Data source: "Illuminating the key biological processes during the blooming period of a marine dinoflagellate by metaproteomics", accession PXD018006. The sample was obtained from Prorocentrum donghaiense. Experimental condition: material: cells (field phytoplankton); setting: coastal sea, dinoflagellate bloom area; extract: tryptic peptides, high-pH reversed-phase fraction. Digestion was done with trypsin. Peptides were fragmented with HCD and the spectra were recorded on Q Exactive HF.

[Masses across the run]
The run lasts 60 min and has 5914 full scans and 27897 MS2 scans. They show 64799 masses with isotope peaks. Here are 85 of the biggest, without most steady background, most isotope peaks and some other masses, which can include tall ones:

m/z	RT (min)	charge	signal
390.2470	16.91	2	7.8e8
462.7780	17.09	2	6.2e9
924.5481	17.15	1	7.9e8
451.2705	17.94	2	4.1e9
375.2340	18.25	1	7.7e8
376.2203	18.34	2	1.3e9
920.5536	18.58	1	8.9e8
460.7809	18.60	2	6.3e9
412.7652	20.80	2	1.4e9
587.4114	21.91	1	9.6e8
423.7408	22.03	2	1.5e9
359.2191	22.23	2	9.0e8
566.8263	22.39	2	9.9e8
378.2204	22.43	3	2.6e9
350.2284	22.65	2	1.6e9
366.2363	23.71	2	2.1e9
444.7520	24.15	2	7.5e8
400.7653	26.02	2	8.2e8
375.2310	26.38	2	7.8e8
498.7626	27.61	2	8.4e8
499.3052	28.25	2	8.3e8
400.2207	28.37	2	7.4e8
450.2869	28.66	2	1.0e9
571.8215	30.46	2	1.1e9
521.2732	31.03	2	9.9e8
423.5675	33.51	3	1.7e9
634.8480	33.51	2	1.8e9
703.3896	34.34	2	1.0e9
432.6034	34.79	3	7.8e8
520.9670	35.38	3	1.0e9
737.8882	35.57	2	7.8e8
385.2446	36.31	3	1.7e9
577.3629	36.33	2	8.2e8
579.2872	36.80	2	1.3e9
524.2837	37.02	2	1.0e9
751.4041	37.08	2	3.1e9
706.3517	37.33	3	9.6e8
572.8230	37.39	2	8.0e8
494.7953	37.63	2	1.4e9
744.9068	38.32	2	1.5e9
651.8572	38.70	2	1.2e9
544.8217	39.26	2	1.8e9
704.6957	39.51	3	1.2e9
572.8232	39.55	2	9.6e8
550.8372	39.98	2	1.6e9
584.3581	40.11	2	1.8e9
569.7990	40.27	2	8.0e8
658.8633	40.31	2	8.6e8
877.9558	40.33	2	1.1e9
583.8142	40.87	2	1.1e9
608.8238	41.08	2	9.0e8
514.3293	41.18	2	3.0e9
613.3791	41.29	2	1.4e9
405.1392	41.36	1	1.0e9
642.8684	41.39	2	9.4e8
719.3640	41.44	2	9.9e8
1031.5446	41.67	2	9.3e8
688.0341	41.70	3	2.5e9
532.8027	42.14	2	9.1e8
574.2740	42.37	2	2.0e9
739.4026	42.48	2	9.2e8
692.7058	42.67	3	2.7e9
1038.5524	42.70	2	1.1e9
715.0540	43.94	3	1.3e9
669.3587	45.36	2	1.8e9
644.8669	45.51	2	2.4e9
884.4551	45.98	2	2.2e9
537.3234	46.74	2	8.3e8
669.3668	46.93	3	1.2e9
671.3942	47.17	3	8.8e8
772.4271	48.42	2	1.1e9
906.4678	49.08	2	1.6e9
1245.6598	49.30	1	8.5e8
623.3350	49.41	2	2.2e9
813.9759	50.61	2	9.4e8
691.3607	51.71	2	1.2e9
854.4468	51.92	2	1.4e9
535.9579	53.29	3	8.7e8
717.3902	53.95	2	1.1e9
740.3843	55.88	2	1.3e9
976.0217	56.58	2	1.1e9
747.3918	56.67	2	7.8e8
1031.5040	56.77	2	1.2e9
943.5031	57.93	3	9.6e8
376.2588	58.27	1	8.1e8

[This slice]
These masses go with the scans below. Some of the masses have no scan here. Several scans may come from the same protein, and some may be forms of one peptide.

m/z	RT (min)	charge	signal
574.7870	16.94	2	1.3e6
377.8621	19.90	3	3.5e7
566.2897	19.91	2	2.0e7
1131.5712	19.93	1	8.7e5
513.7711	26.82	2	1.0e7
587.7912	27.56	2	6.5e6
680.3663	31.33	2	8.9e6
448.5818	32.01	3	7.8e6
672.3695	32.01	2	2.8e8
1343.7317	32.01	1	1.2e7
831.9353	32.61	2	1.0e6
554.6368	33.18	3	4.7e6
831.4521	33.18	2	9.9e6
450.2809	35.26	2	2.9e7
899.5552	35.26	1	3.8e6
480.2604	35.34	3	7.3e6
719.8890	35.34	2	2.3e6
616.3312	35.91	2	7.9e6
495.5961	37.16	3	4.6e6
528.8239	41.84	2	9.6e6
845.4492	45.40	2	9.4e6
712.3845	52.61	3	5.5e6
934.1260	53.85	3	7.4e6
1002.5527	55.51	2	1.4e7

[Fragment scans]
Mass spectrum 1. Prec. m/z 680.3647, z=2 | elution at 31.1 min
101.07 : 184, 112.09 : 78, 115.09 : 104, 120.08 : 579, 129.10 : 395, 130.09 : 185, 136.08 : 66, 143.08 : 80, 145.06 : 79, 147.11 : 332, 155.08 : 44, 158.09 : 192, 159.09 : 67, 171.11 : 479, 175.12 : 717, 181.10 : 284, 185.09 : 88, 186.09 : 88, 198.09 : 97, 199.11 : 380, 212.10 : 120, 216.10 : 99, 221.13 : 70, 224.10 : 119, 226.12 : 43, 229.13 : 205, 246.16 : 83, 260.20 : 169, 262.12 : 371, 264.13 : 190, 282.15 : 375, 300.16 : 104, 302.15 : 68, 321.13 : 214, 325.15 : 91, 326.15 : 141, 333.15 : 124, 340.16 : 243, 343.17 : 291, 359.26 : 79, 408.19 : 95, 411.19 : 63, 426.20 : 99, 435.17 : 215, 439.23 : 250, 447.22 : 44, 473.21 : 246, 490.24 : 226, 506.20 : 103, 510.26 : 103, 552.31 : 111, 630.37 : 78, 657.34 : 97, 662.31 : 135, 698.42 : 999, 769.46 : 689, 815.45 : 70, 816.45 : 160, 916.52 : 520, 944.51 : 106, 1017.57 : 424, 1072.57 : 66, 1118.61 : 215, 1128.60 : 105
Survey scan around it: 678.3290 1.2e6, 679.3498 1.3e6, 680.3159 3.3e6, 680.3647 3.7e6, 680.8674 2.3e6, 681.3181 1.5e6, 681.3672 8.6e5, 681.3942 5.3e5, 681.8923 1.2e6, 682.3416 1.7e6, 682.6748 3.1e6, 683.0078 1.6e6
Assignments:
* 147.11 = y1 +K
* 260.20 = y2 +I
* 359.26 = y3 +V
* 698.42 = y6 +PNQ
* 769.46 = y7 +A
* 916.52 = y8 +F
* 1017.57 = y9 +T
* 1118.61 = y10 +T
* 662.31 = b7
* 129.10 = y1-18
* 130.09 = y1-17
* 224.10 = b3-18
* 325.15 = b4-18
* 426.20 = b5-18
* 101.07 = a2
* 340.16 = internal-PNQ
* 439.23 = internal-PNQV
* 552.31 = internal-PNQVI
* 120.08 = Imm-F
Top hit: GAP(+15.99)TTFAPNQVIK
Reliability: 0.65

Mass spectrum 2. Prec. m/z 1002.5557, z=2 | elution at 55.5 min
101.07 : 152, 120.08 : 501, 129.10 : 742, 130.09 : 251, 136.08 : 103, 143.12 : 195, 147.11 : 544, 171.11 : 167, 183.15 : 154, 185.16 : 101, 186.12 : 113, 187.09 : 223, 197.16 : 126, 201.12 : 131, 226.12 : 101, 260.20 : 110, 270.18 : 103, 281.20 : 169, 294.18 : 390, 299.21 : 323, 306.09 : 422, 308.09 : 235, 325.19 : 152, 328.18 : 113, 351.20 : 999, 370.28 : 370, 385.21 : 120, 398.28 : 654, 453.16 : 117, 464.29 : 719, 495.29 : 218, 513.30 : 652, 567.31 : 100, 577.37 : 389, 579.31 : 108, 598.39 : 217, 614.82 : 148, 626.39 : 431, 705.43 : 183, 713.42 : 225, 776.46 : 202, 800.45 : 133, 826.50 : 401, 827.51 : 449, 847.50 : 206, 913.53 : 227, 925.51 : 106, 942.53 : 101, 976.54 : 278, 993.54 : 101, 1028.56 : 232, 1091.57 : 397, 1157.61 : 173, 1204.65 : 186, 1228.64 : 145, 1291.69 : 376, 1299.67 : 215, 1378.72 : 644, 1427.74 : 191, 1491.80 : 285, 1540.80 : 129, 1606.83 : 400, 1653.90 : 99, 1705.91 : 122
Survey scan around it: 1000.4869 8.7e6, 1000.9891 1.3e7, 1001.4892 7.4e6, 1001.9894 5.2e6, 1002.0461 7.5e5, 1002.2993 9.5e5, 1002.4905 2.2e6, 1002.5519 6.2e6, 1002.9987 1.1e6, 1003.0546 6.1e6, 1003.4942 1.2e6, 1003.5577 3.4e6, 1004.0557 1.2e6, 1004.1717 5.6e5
Assignments: none made
Top hit: no reliable match

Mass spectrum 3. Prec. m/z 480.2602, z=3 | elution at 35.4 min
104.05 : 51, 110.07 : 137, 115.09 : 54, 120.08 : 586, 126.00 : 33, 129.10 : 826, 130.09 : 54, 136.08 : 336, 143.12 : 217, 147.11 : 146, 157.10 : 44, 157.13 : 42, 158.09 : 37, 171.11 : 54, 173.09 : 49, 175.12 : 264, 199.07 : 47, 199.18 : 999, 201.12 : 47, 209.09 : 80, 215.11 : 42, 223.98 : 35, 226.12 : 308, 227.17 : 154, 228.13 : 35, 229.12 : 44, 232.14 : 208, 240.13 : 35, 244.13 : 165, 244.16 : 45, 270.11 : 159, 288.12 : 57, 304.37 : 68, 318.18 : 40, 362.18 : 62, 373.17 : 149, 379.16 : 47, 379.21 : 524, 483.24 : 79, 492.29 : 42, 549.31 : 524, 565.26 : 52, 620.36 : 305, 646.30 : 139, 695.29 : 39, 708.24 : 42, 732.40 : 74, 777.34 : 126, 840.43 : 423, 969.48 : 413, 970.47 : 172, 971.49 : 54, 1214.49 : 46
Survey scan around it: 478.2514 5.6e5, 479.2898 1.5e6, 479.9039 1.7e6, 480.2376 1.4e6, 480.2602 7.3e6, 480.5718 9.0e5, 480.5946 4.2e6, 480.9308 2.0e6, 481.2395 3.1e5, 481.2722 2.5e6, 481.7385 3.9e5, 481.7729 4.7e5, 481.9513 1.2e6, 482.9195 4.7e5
Assignments:
* 175.12 = y1 +R
* 232.14 = y2 +G
* 379.21 = y3 +F
* 492.29 = y4 +L
* 549.31 = y5 +G
* 620.36 = y6 +A
* 840.43 = y8 +GY
* 969.48 = y9 +E
* 227.17 = b2 +II
* 158.09 = y1-17
* 215.11 = y2-17
* 362.18 = y3-17
* 199.18 = a2
* 143.12 = internal-GL-28
* 171.11 = internal-GL
* 201.12 = internal-ID-28
* 229.12 = internal-ID
* 244.13 = internal-DK
* 318.18 = internal-GLF
* 373.17 = internal-DKE
* 120.08 = Imm-F
* 136.08 = Imm-Y
Top hit: IIDKEGYAGLFGR
Reliability: 0.99

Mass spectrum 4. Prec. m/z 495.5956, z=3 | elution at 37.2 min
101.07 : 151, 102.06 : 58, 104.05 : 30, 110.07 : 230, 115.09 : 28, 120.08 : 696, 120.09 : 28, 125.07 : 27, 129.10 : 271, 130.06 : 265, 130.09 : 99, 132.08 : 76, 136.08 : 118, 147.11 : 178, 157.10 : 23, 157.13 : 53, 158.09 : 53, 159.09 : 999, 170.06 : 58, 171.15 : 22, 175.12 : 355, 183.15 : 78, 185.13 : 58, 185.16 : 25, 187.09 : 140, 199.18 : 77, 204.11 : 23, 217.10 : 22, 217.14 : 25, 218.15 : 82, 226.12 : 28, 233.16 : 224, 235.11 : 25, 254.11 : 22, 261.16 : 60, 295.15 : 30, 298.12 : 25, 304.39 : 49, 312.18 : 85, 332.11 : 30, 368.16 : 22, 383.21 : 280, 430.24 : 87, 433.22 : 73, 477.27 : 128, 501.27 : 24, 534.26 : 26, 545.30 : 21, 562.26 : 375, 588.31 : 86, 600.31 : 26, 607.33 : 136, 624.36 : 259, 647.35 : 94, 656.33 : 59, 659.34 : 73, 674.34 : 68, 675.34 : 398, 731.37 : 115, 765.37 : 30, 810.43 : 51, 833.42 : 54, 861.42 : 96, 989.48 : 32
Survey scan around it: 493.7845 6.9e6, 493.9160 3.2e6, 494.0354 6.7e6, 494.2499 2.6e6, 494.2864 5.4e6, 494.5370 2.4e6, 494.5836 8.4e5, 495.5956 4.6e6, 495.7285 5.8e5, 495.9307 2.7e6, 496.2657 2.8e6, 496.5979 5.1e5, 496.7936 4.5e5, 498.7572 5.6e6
Assignments:
* 175.12 = y1 +R
* 312.18 = y2 +H
* 383.21 = y3 +A
* 624.36 = y5 +QL
* 810.43 = y6 +W
* 433.22 = b3 +RFE
* 562.26 = b4 +E
* 675.34 = b5 +L
* 861.42 = b6 +W
* 989.48 = b7 +Q
* 158.09 = y1-17
* 295.15 = y2-17
* 607.33 = y5-17
* 534.26 = a4
* 647.35 = a5
* 833.42 = a6
* 157.13 = internal-LA-28
* 185.13 = internal-LA
* 101.07 = Imm-Q
* 102.06 = Imm-E
* 110.07 = Imm-H
* 120.08 = Imm-F
* 159.09 = Imm-W
Top hit: RFEELWQLAHR
Reliability: 0.99

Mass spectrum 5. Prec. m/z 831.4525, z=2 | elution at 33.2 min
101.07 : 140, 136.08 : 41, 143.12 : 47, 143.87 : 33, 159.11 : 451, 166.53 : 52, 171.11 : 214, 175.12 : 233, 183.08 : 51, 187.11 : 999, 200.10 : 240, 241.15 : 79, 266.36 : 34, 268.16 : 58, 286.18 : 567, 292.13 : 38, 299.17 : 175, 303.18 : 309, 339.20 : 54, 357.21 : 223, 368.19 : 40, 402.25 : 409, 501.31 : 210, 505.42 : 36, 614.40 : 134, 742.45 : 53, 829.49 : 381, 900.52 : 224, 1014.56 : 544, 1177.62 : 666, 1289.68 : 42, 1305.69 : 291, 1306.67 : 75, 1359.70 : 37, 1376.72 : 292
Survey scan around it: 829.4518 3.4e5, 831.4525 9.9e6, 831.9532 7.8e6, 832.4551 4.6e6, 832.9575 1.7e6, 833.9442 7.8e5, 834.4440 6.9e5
Assignments:
* 175.12 = y1 +R
* 303.18 = y2 +Q
* 402.25 = y3 +V
* 501.31 = y4 +V
* 614.40 = y5 +L
* 742.45 = y6 +Q
* 829.49 = y7 +S
* 900.52 = y8 +A
* 1014.56 = y9 +N
* 1177.62 = y10 +Y
* 1305.69 = y11 +Q
* 1376.72 = y12 +A
* 187.11 = b2 +SV
* 286.18 = b3 +V
* 357.21 = b4 +A
* 1359.70 = y12-17
* 268.16 = b3-18
* 339.20 = b4-18
* 159.11 = a2
* 143.12 = internal-VA-28
* 171.11 = internal-VA
* 200.10 = internal-AQ
* 292.13 = internal-QY
* 299.17 = internal-VAQ
* 101.07 = Imm-Q
* 136.08 = Imm-Y
Top hit: SVVAQYNASQLVVQR
Reliability: 0.99

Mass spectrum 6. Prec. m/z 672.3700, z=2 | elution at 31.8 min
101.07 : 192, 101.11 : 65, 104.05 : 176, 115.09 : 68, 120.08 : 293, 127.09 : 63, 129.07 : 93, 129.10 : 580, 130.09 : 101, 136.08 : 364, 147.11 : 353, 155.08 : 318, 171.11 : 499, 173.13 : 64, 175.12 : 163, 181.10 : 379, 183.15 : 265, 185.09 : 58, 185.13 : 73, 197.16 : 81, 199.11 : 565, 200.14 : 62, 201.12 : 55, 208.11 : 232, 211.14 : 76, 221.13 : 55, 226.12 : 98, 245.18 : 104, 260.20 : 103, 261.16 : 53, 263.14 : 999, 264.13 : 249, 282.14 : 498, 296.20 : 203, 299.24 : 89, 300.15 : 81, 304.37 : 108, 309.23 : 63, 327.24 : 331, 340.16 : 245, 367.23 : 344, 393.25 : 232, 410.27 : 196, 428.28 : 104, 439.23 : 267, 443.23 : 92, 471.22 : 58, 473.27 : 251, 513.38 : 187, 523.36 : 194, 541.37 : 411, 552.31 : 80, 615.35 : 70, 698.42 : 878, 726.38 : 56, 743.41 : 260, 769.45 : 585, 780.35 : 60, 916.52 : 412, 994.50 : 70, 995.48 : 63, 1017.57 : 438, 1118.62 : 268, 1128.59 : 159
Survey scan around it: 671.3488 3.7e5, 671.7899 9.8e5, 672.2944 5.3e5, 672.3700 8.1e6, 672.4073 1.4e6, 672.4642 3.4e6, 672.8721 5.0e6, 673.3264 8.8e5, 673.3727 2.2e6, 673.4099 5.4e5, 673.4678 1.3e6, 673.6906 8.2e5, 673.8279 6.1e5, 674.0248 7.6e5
Assignments:
* 147.11 = y1 +K
* 260.20 = y2 +I
* 698.42 = y6
* 769.45 = y7 +A
* 916.52 = y8 +F
* 1017.57 = y9 +T
* 1118.62 = y10 +T
* 129.07 = b2 +GA
* 226.12 = b3 +P
* 129.10 = y1-18
* 130.09 = y1-17
* 208.11 = b3-18
* 101.07 = a2
* 282.14 = internal-PTT-18
* 300.15 = internal-PTT
* 340.16 = internal-PNQ
* 439.23 = internal-PNQV
* 552.31 = internal-PNQVI
* 101.11 = Imm-K
* 120.08 = Imm-F
Top hit: GAPTTFAPNQVIK
Reliability: 0.99

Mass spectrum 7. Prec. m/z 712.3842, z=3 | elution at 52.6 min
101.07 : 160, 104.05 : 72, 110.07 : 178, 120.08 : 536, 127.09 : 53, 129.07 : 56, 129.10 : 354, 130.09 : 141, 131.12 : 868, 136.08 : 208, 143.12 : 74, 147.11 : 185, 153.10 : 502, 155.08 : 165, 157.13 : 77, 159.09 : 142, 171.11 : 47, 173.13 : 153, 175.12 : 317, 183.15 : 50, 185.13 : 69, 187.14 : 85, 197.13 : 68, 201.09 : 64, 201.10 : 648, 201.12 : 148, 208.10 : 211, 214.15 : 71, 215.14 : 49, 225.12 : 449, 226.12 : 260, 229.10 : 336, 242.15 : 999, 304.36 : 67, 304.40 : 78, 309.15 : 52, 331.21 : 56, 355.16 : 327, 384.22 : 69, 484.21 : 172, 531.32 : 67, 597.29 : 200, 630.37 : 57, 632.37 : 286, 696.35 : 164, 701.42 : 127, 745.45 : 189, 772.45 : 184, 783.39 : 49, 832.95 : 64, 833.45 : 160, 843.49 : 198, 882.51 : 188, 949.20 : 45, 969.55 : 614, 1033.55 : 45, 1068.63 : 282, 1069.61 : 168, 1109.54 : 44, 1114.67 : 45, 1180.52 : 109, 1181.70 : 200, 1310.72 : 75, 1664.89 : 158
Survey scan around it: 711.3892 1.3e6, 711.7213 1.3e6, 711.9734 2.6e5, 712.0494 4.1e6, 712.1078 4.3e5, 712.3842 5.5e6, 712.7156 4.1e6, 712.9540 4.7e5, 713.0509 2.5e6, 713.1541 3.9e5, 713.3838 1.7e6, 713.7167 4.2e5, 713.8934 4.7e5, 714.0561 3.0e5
Assignments:
* 175.12 = y1 +R
* 331.21 = y3 +GV
* 632.37 = y6 +STL
* 745.45 = y7 +L
* 882.51 = y8 +H
* 969.55 = y9 +S
* 1068.63 = y10 +V
* 1181.70 = y11 +L
* 1310.72 = y12 +E
* 1664.89 = y16
* 832.95 = y16^2
* 226.12 = internal-PGA
* 355.16 = internal-PGAE
* 484.21 = internal-PGAEE
* 597.29 = internal-PGAEEL
* 104.05 = Imm-M
* 110.07 = Imm-H
Top hit: ILPM(+15.99)PGAEELVSHLSTLGVR
Reliability: 0.90

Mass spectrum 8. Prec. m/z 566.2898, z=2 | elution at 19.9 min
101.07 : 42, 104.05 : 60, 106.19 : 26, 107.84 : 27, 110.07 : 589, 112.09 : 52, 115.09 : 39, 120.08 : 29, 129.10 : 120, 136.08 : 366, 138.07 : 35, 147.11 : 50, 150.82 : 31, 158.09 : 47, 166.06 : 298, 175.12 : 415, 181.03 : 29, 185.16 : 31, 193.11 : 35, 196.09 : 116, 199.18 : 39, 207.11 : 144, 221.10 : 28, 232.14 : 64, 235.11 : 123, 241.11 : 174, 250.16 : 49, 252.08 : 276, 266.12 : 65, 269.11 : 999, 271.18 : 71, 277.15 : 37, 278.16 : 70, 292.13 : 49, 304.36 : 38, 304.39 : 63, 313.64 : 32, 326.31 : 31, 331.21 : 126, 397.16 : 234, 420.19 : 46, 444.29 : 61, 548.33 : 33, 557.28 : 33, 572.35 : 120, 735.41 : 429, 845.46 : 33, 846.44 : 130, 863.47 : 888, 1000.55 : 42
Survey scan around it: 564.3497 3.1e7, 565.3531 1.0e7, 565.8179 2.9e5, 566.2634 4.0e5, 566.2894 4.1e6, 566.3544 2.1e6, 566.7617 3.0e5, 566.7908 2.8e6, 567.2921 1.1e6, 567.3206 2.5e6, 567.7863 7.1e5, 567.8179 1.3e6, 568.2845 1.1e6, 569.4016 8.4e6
Assignments:
* 175.12 = y1 +R
* 232.14 = y2 +G
* 331.21 = y3 +V
* 444.29 = y4 +I
* 572.35 = y5 +Q
* 735.41 = y6 +Y
* 863.47 = y7 +Q
* 269.11 = b2 +MH
* 397.16 = b3 +Q
* 158.09 = y1-17
* 846.44 = y7-17
* 241.11 = a2
* 557.28 = precursor-18^2
* 266.12 = internal-HQ
* 292.13 = internal-QY
* 420.19 = internal-QYQ
* 101.07 = Imm-Q
* 104.05 = Imm-M
* 110.07 = Imm-H
* 112.09 = Imm-R-17
* 136.08 = Imm-Y
Top hit: MHQYQIVGR
Reliability: 0.99

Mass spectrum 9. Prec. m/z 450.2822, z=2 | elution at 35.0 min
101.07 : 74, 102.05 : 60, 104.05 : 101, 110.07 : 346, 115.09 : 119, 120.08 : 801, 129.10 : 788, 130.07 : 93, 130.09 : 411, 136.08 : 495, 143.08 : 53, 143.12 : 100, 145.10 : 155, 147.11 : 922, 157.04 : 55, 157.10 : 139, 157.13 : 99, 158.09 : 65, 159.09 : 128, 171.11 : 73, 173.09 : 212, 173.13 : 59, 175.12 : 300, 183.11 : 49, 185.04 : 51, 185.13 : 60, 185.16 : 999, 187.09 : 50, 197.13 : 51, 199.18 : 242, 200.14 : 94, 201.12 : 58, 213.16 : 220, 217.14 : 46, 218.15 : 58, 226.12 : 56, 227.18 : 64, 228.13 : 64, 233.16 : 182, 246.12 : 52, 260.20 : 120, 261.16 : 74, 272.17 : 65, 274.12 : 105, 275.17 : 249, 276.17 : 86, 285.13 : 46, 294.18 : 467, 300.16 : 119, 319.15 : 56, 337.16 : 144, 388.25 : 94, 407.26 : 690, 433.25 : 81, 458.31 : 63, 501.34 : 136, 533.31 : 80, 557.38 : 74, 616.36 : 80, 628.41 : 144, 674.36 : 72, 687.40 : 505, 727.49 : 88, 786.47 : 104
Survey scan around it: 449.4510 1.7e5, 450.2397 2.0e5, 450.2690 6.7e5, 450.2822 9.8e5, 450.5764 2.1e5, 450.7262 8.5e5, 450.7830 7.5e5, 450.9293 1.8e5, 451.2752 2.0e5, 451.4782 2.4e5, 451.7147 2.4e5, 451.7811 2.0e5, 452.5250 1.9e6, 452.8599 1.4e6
Assignments:
* 147.11 = y1 +K
* 218.15 = y2 +A
* 275.17 = y3 +G
* 388.25 = y4 +L
* 501.34 = y5 +L
* 616.36 = y6 +D
* 687.40 = y7 +A
* 786.47 = y8 +V
* 213.16 = b2 +LV
* 129.10 = y1-18
* 130.09 = y1-17
* 200.14 = y2-18
* 201.12 = y2-17
* 185.16 = a2
* 300.16 = internal-ADL
Top hit: LVADLLGAK
Reliability: 0.99

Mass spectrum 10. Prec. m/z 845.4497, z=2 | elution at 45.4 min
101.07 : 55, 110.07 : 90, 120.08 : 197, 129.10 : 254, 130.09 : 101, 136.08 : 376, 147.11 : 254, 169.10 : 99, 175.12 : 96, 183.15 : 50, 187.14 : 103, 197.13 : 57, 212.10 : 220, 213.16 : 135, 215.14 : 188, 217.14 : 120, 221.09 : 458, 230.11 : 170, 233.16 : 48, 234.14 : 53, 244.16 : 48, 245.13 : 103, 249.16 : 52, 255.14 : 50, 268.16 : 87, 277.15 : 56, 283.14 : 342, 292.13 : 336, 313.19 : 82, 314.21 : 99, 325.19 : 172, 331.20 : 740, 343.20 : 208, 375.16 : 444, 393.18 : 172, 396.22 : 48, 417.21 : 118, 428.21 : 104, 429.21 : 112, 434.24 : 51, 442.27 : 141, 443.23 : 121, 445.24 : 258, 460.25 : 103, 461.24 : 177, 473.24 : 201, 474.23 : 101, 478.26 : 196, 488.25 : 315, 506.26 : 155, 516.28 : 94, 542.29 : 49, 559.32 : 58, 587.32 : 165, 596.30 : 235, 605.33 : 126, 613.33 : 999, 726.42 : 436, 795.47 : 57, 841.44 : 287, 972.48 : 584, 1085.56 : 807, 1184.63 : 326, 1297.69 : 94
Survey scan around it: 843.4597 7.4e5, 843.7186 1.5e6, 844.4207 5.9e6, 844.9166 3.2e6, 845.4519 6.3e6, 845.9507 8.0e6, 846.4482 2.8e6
Assignments: none made
Top hit: no reliable match

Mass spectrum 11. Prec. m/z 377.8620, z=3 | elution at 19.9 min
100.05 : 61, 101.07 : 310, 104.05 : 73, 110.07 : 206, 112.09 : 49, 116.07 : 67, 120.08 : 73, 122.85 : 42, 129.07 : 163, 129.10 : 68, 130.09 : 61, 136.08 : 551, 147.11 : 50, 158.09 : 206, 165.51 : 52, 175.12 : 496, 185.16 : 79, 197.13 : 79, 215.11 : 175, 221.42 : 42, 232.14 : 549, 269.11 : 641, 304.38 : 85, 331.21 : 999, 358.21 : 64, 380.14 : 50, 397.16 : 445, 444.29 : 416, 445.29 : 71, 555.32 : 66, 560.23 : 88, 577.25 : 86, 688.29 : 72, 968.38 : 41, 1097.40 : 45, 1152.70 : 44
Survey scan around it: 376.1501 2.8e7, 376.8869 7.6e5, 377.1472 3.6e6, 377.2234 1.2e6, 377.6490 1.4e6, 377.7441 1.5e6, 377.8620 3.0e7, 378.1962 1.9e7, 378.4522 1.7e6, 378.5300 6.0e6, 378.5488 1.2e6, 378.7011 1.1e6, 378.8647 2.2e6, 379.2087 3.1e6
The same neutral mass as scan 8, in a different charge state and at about the same time. Shared peaks include that scan's b2, b3, y1, y2, y3 and y4.
Assignments:
* 175.12 = y1 +R
* 232.14 = y2 +G
* 331.21 = y3 +V
* 444.29 = y4 +I
* 269.11 = b2 +MH
* 397.16 = b3 +Q
* 560.23 = b4 +Y
* 688.29 = b5 +Q
* 158.09 = y1-17
* 215.11 = y2-17
* 555.32 = y5-17
* 380.14 = b3-17
* 101.07 = Imm-Q
* 104.05 = Imm-M
* 110.07 = Imm-H
* 112.09 = Imm-R-17
* 136.08 = Imm-Y
Top hit: MHQYQIVGR
Reliability: 0.99

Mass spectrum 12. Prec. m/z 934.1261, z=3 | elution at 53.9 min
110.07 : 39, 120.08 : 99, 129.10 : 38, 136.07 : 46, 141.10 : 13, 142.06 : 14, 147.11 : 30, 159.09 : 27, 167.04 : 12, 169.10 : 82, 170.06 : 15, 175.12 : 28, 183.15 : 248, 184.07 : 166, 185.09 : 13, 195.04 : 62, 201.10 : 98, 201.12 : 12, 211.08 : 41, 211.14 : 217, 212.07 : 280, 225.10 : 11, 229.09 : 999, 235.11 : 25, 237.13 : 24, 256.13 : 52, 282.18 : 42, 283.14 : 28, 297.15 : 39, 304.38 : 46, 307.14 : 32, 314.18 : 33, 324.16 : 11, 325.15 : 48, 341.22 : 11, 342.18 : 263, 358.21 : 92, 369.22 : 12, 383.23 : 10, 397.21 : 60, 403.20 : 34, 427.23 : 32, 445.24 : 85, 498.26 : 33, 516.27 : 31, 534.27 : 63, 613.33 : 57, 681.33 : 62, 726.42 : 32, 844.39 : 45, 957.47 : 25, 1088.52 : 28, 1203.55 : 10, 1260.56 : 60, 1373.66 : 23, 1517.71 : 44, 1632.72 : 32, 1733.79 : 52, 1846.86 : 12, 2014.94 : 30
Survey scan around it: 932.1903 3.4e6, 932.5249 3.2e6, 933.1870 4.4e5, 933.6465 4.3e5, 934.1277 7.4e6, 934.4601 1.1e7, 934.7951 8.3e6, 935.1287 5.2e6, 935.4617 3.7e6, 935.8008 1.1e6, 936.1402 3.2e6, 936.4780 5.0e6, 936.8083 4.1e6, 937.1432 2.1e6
Assignments:
* 147.11 = y1 +K
* 397.21 = y3 +SY
* 534.27 = y4 +H
* 681.33 = y5 +F
* 844.39 = y6 +Y
* 957.47 = y7 +L
* 1088.52 = y8 +M
* 1203.55 = y9 +D
* 1260.56 = y10 +G
* 1373.66 = y11 +I
* 1517.71 = y13 +GS
* 1632.72 = y14 +D
* 1733.79 = y15 +T
* 1846.86 = y16 +I
* 2014.94 = y18 +PA
* 229.09 = b2 +NN
* 342.18 = b3 +I
* 129.10 = y1-18
* 211.08 = b2-18
* 212.07 = b2-17
* 324.16 = b3-18
* 325.15 = b3-17
* 201.10 = a2
* 314.18 = a3
* 141.10 = internal-PA-28
* 169.10 = internal-PA
* 183.15 = internal-IP-28
* 185.09 = internal-SP
* 211.14 = internal-IP
* 225.10 = internal-HS
* 235.11 = internal-FS
* 256.13 = internal-SPA
* 282.18 = internal-PAI
* 358.21 = internal-PIF
* 383.23 = internal-PAIT
* 403.20 = internal-FSPA
* 445.24 = internal-PIFS
* 498.26 = internal-PAITD
* 613.33 = internal-PIFSPA
* 110.07 = Imm-H
* 120.08 = Imm-F
* 136.07 = Imm-Y
Top hit: NNIPIFSPAITDGSIGDMLYFHSYK
Reliability: 0.99

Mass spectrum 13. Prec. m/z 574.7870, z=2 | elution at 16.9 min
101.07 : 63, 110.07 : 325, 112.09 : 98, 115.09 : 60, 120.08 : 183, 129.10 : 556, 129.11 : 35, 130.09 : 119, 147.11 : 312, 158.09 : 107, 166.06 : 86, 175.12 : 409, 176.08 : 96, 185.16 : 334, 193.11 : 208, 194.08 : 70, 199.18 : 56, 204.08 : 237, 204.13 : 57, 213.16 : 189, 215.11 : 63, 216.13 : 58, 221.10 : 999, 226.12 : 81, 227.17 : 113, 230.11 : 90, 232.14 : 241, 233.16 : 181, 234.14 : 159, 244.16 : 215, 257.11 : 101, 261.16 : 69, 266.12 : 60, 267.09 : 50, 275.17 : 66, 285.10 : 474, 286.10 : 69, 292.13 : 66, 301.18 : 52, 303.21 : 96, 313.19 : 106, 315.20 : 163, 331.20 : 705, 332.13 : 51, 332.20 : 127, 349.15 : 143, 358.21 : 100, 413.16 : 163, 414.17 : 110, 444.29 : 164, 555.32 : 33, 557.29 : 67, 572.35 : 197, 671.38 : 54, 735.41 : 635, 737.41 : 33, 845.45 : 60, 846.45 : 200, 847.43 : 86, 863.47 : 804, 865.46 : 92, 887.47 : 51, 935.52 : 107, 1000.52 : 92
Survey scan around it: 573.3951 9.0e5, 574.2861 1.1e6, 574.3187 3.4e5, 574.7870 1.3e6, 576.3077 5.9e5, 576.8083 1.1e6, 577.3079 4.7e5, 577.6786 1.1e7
Assignments:
* 175.12 = y1 +R
* 232.14 = y2 +G
* 444.29 = y4 +IV
* 572.35 = y5 +Q
* 735.41 = y6 +Y
* 863.47 = y7 +Q
* 1000.52 = y8 +H
* 285.10 = b2 +M(+15.99)H
* 413.16 = b3 +Q
* 158.09 = y1-17
* 215.11 = y2-17
* 555.32 = y5-17
* 846.45 = y7-17
* 221.10 = b2-64
* 267.09 = b2-18
* 257.11 = a2
* 101.07 = Imm-Q
* 110.07 = Imm-H
* 112.09 = Imm-R-17
* 129.11 = Imm-R
Top hit: M(+15.99)HQYQIVGR picked at isotope +1
Reliability: 0.95

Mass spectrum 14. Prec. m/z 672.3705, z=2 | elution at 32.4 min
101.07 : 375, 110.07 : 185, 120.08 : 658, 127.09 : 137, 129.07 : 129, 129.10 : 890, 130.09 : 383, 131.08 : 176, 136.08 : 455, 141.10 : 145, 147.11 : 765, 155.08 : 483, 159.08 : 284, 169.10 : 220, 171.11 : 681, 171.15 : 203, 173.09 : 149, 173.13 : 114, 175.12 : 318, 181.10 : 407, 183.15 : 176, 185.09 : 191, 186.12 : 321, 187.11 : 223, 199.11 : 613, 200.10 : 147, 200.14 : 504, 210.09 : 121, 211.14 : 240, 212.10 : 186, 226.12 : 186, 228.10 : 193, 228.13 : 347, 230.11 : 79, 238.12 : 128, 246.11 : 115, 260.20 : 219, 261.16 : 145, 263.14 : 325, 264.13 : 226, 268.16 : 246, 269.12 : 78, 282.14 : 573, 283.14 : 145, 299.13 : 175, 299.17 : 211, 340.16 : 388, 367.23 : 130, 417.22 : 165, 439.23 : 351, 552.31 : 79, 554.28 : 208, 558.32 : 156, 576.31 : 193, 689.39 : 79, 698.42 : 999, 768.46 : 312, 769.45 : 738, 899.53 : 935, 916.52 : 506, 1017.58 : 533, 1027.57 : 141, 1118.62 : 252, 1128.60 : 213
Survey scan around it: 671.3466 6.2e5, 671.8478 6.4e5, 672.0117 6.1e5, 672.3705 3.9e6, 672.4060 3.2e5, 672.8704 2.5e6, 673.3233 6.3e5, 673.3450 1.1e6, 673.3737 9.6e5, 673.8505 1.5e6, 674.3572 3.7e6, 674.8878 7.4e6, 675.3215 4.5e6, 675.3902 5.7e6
Same precursor as scan 6. Recurring here: scan 6's b3, y1, y2, y6, y7, y8, y9 and y10.
Assignments:
* 147.11 = y1 +K
* 260.20 = y2 +I
* 698.42 = y6
* 769.45 = y7 +A
* 916.52 = y8 +F
* 1017.58 = y9 +T
* 1118.62 = y10 +T
* 129.07 = b2 +GA
* 226.12 = b3 +P
* 129.10 = y1-18
* 130.09 = y1-17
* 101.07 = a2
* 283.14 = internal-APN
* 340.16 = internal-PNQ
* 439.23 = internal-PNQV
* 552.31 = internal-PNQVI
* 120.08 = Imm-F
Top hit: GAPTTFAPNQVIK
Reliability: 0.99

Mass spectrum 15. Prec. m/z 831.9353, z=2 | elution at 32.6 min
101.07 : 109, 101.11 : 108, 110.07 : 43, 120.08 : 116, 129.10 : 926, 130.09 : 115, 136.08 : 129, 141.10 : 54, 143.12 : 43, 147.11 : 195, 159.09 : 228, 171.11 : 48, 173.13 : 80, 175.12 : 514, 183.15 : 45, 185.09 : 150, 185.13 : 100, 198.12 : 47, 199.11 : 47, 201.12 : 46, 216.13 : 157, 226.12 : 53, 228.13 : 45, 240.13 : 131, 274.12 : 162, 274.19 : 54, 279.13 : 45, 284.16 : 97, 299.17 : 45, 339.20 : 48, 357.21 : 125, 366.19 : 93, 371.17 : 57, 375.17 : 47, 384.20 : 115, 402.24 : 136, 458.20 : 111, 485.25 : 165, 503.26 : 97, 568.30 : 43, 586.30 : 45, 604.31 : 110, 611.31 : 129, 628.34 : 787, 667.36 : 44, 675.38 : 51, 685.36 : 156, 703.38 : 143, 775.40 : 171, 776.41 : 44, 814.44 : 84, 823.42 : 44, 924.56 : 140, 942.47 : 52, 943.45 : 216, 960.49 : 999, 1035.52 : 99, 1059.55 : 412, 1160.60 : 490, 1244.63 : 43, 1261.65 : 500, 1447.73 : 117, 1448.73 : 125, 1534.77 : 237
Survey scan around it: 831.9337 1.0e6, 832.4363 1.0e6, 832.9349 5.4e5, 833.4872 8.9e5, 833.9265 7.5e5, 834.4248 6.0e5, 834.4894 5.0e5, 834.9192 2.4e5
Assignments:
* 175.12 = y1 +R
* 274.19 = y2 +V
* 402.24 = y3 +Q
* 628.34 = y5 +PE
* 775.40 = y6 +F
* 960.49 = y8 +QG
* 1059.55 = y9 +V
* 1160.60 = y10 +T
* 1261.65 = y11 +T
* 1447.73 = y12 +W
* 1534.77 = y13 +S
* 216.13 = b2 +KS
* 503.26 = b4 +WT
* 604.31 = b5 +T
* 703.38 = b6 +V
* 1035.52 = b9 +QGF
* 611.31 = y5-17
* 943.45 = y8-17
* 1244.63 = y11-17
* 198.12 = b2-18
* 199.11 = b2-17
* 384.20 = b3-18
* 485.25 = b4-18
* 586.30 = b5-18
* 685.36 = b6-18
* 101.11 = a1
* 675.38 = a6
* 823.42 = precursor-17^2
* 173.13 = internal-TV-28
* 201.12 = internal-TV
* 228.13 = internal-VQ
* 274.12 = internal-SW
* 375.17 = internal-SWT
* 101.07 = Imm-Q
* 120.08 = Imm-F
* 159.09 = Imm-W
* 1448.73 = y12 iso1
Top hit: KSWTTVQGFPEQVR
Reliability: 0.99

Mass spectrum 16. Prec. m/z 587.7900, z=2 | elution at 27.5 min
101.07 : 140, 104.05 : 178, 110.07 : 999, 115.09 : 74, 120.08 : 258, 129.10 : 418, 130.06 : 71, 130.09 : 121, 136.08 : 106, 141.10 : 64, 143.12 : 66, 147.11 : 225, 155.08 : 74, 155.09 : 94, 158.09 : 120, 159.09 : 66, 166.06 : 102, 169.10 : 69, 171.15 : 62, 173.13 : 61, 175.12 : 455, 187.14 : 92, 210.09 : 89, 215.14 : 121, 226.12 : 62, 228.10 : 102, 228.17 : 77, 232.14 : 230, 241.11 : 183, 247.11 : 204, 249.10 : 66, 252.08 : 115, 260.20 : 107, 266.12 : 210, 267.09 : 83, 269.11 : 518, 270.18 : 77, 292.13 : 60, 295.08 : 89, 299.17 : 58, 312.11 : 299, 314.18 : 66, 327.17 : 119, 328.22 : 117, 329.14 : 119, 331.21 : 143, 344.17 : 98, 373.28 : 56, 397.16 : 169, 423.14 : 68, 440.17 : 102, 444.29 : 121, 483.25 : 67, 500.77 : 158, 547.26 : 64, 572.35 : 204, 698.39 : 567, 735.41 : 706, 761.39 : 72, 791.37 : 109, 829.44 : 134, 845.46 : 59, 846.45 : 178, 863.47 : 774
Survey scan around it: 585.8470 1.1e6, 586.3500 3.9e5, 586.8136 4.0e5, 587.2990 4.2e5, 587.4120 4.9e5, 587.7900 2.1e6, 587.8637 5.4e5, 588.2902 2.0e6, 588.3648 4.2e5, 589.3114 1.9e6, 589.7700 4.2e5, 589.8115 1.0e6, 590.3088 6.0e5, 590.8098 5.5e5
Compared with scan 8, the neutral mass is about 43.00 Da heavier. Shared peaks include that scan's y1, y2, y3, y4, y5, y6 and y7. Moved by the same mass: that scan's b2 to 312.11, b3 to 440.17.
Assignments:
* 175.12 = y1 +R
* 232.14 = y2 +G
* 331.21 = y3 +V
* 444.29 = y4 +I
* 572.35 = y5 +Q
* 735.41 = y6 +Y
* 863.47 = y7 +Q
* 500.77 = y8^2 +H
* 312.11 = b2 +(+43.01)-MH
* 440.17 = b3 +Q
* 158.09 = y1-17
* 846.45 = y7-17
* 423.14 = b3-17
* 266.12 = internal-HQ
* 270.18 = internal-IVG
* 292.13 = internal-QY
* 101.07 = Imm-Q
* 104.05 = Imm-M
* 110.07 = Imm-H
* 136.08 = Imm-Y
Top hit: (+43.01)-MHQYQIVGR
Reliability: 0.90

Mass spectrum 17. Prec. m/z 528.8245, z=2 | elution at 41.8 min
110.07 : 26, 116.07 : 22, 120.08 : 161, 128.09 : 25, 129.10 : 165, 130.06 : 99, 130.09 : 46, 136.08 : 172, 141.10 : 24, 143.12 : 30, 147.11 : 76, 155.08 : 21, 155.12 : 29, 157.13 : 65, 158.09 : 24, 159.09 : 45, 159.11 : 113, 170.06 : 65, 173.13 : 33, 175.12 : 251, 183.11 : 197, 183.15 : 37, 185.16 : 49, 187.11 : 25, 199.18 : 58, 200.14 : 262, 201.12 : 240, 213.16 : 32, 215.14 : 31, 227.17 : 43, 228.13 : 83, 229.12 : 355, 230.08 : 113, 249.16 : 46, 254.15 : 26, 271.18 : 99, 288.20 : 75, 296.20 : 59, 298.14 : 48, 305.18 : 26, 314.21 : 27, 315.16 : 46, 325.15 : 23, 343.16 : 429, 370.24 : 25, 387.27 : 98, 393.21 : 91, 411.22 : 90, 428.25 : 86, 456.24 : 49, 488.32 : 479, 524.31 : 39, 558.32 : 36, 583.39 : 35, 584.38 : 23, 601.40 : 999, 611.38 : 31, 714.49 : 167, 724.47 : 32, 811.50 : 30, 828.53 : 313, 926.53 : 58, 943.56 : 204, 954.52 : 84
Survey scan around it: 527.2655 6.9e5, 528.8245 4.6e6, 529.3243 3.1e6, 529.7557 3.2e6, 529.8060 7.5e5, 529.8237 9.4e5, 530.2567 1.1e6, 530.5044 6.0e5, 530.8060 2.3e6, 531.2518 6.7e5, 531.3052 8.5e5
Assignments:
* 175.12 = y1 +R
* 288.20 = y2 +I
* 387.27 = y3 +V
* 488.32 = y4 +T
* 601.40 = y5 +L
* 714.49 = y6 +I
* 828.53 = y7 +N
* 943.56 = y8 +D
* 229.12 = b2 +LD
* 343.16 = b3 +N
* 456.24 = b4 +I
* 158.09 = y1-17
* 271.18 = y2-17
* 370.24 = y3-17
* 583.39 = y5-18
* 584.38 = y5-17
* 811.50 = y7-17
* 926.53 = y8-17
* 325.15 = b3-18
* 201.12 = a2
* 315.16 = a3
* 428.25 = a4
* 185.16 = internal-VI-28
* 199.18 = internal-IL-28
* 200.14 = internal-NI-28
* 213.16 = internal-VI
* 215.14 = internal-LT
* 227.17 = internal-IL
* 228.13 = internal-NI
* 230.08 = internal-DN
* 296.20 = internal-LTV-18
* 314.21 = internal-LTV
Top hit: LDNILTVIR
Reliability: 0.99

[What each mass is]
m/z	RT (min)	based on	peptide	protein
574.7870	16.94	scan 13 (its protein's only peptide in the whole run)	M(+15.99)HQYQIVGR picked at isotope +1	60S ribosomal protein L18a (A0ABN9X3V5) (rests on one peptide)
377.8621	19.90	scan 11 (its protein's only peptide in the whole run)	MHQYQIVGR	60S ribosomal protein L18a (A0ABN9X3V5) (rests on one peptide)
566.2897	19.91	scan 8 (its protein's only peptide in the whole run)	MHQYQIVGR	60S ribosomal protein L18a (A0ABN9X3V5) (rests on one peptide)
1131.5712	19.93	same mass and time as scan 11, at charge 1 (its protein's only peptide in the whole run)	MHQYQIVGR	60S ribosomal protein L18a (A0ABN9X3V5) (rests on one peptide)
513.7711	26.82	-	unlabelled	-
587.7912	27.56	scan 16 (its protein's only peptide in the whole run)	(+43.01)-MHQYQIVGR	60S ribosomal protein L18a (A0ABN9X3V5) (rests on one peptide)
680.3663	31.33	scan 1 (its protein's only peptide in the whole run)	GAP(+15.99)TTFAPNQVIK (uncertain)	peptidylprolyl isomerase (A0ABN9VSE2), if the peptide is right (rests on one peptide)
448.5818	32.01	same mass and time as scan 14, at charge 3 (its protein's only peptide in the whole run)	GAPTTFAPNQVIK	peptidylprolyl isomerase (A0ABN9VSE2) (rests on one peptide)
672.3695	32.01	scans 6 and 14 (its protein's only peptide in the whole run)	GAPTTFAPNQVIK	peptidylprolyl isomerase (A0ABN9VSE2) (rests on one peptide)
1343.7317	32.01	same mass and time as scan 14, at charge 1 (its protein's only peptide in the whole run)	GAPTTFAPNQVIK	peptidylprolyl isomerase (A0ABN9VSE2) (rests on one peptide)
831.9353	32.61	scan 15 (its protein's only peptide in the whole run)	KSWTTVQGFPEQVR	SUI1 domain-containing protein (A0ABN9U670) (rests on one peptide)
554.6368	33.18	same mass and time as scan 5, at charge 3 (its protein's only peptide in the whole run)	SVVAQYNASQLVVQR	Prohibitin (A0ABN9XNS0) (rests on one peptide)
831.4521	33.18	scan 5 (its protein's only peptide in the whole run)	SVVAQYNASQLVVQR	Prohibitin (A0ABN9XNS0) (rests on one peptide)
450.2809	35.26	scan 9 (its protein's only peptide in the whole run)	LVADLLGAK	TRAF3-interacting protein 1 C-terminal domain-containing protein (A0ABN9W4Q0) (rests on one peptide)
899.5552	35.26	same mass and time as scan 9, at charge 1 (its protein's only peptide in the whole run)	LVADLLGAK	TRAF3-interacting protein 1 C-terminal domain-containing protein (A0ABN9W4Q0) (rests on one peptide)
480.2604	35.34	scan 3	IIDKEGYAGLFGR	Mitochondrial carrier protein (A0ABN9Y2V0)
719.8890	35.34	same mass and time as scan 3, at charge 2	IIDKEGYAGLFGR	Mitochondrial carrier protein (A0ABN9Y2V0)
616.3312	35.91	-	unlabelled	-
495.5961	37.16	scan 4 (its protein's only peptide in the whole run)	RFEELWQLAHR	FH2 domain-containing protein (A0ABN9SPI5) (rests on one peptide)
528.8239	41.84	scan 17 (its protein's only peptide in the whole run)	LDNILTVIR	PCI domain-containing protein (A0ABN9TNP5) (rests on one peptide)
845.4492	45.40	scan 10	unlabelled	-
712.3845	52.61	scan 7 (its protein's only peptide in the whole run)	ILPM(+15.99)PGAEELVSHLSTLGVR	Uncharacterized protein (A0ABN9UY43) (rests on one peptide)
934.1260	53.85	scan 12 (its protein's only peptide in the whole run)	NNIPIFSPAITDGSIGDMLYFHSYK	Deoxyhypusine synthase (A0ABN9WST9) (rests on one peptide)
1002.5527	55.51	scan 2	unlabelled	-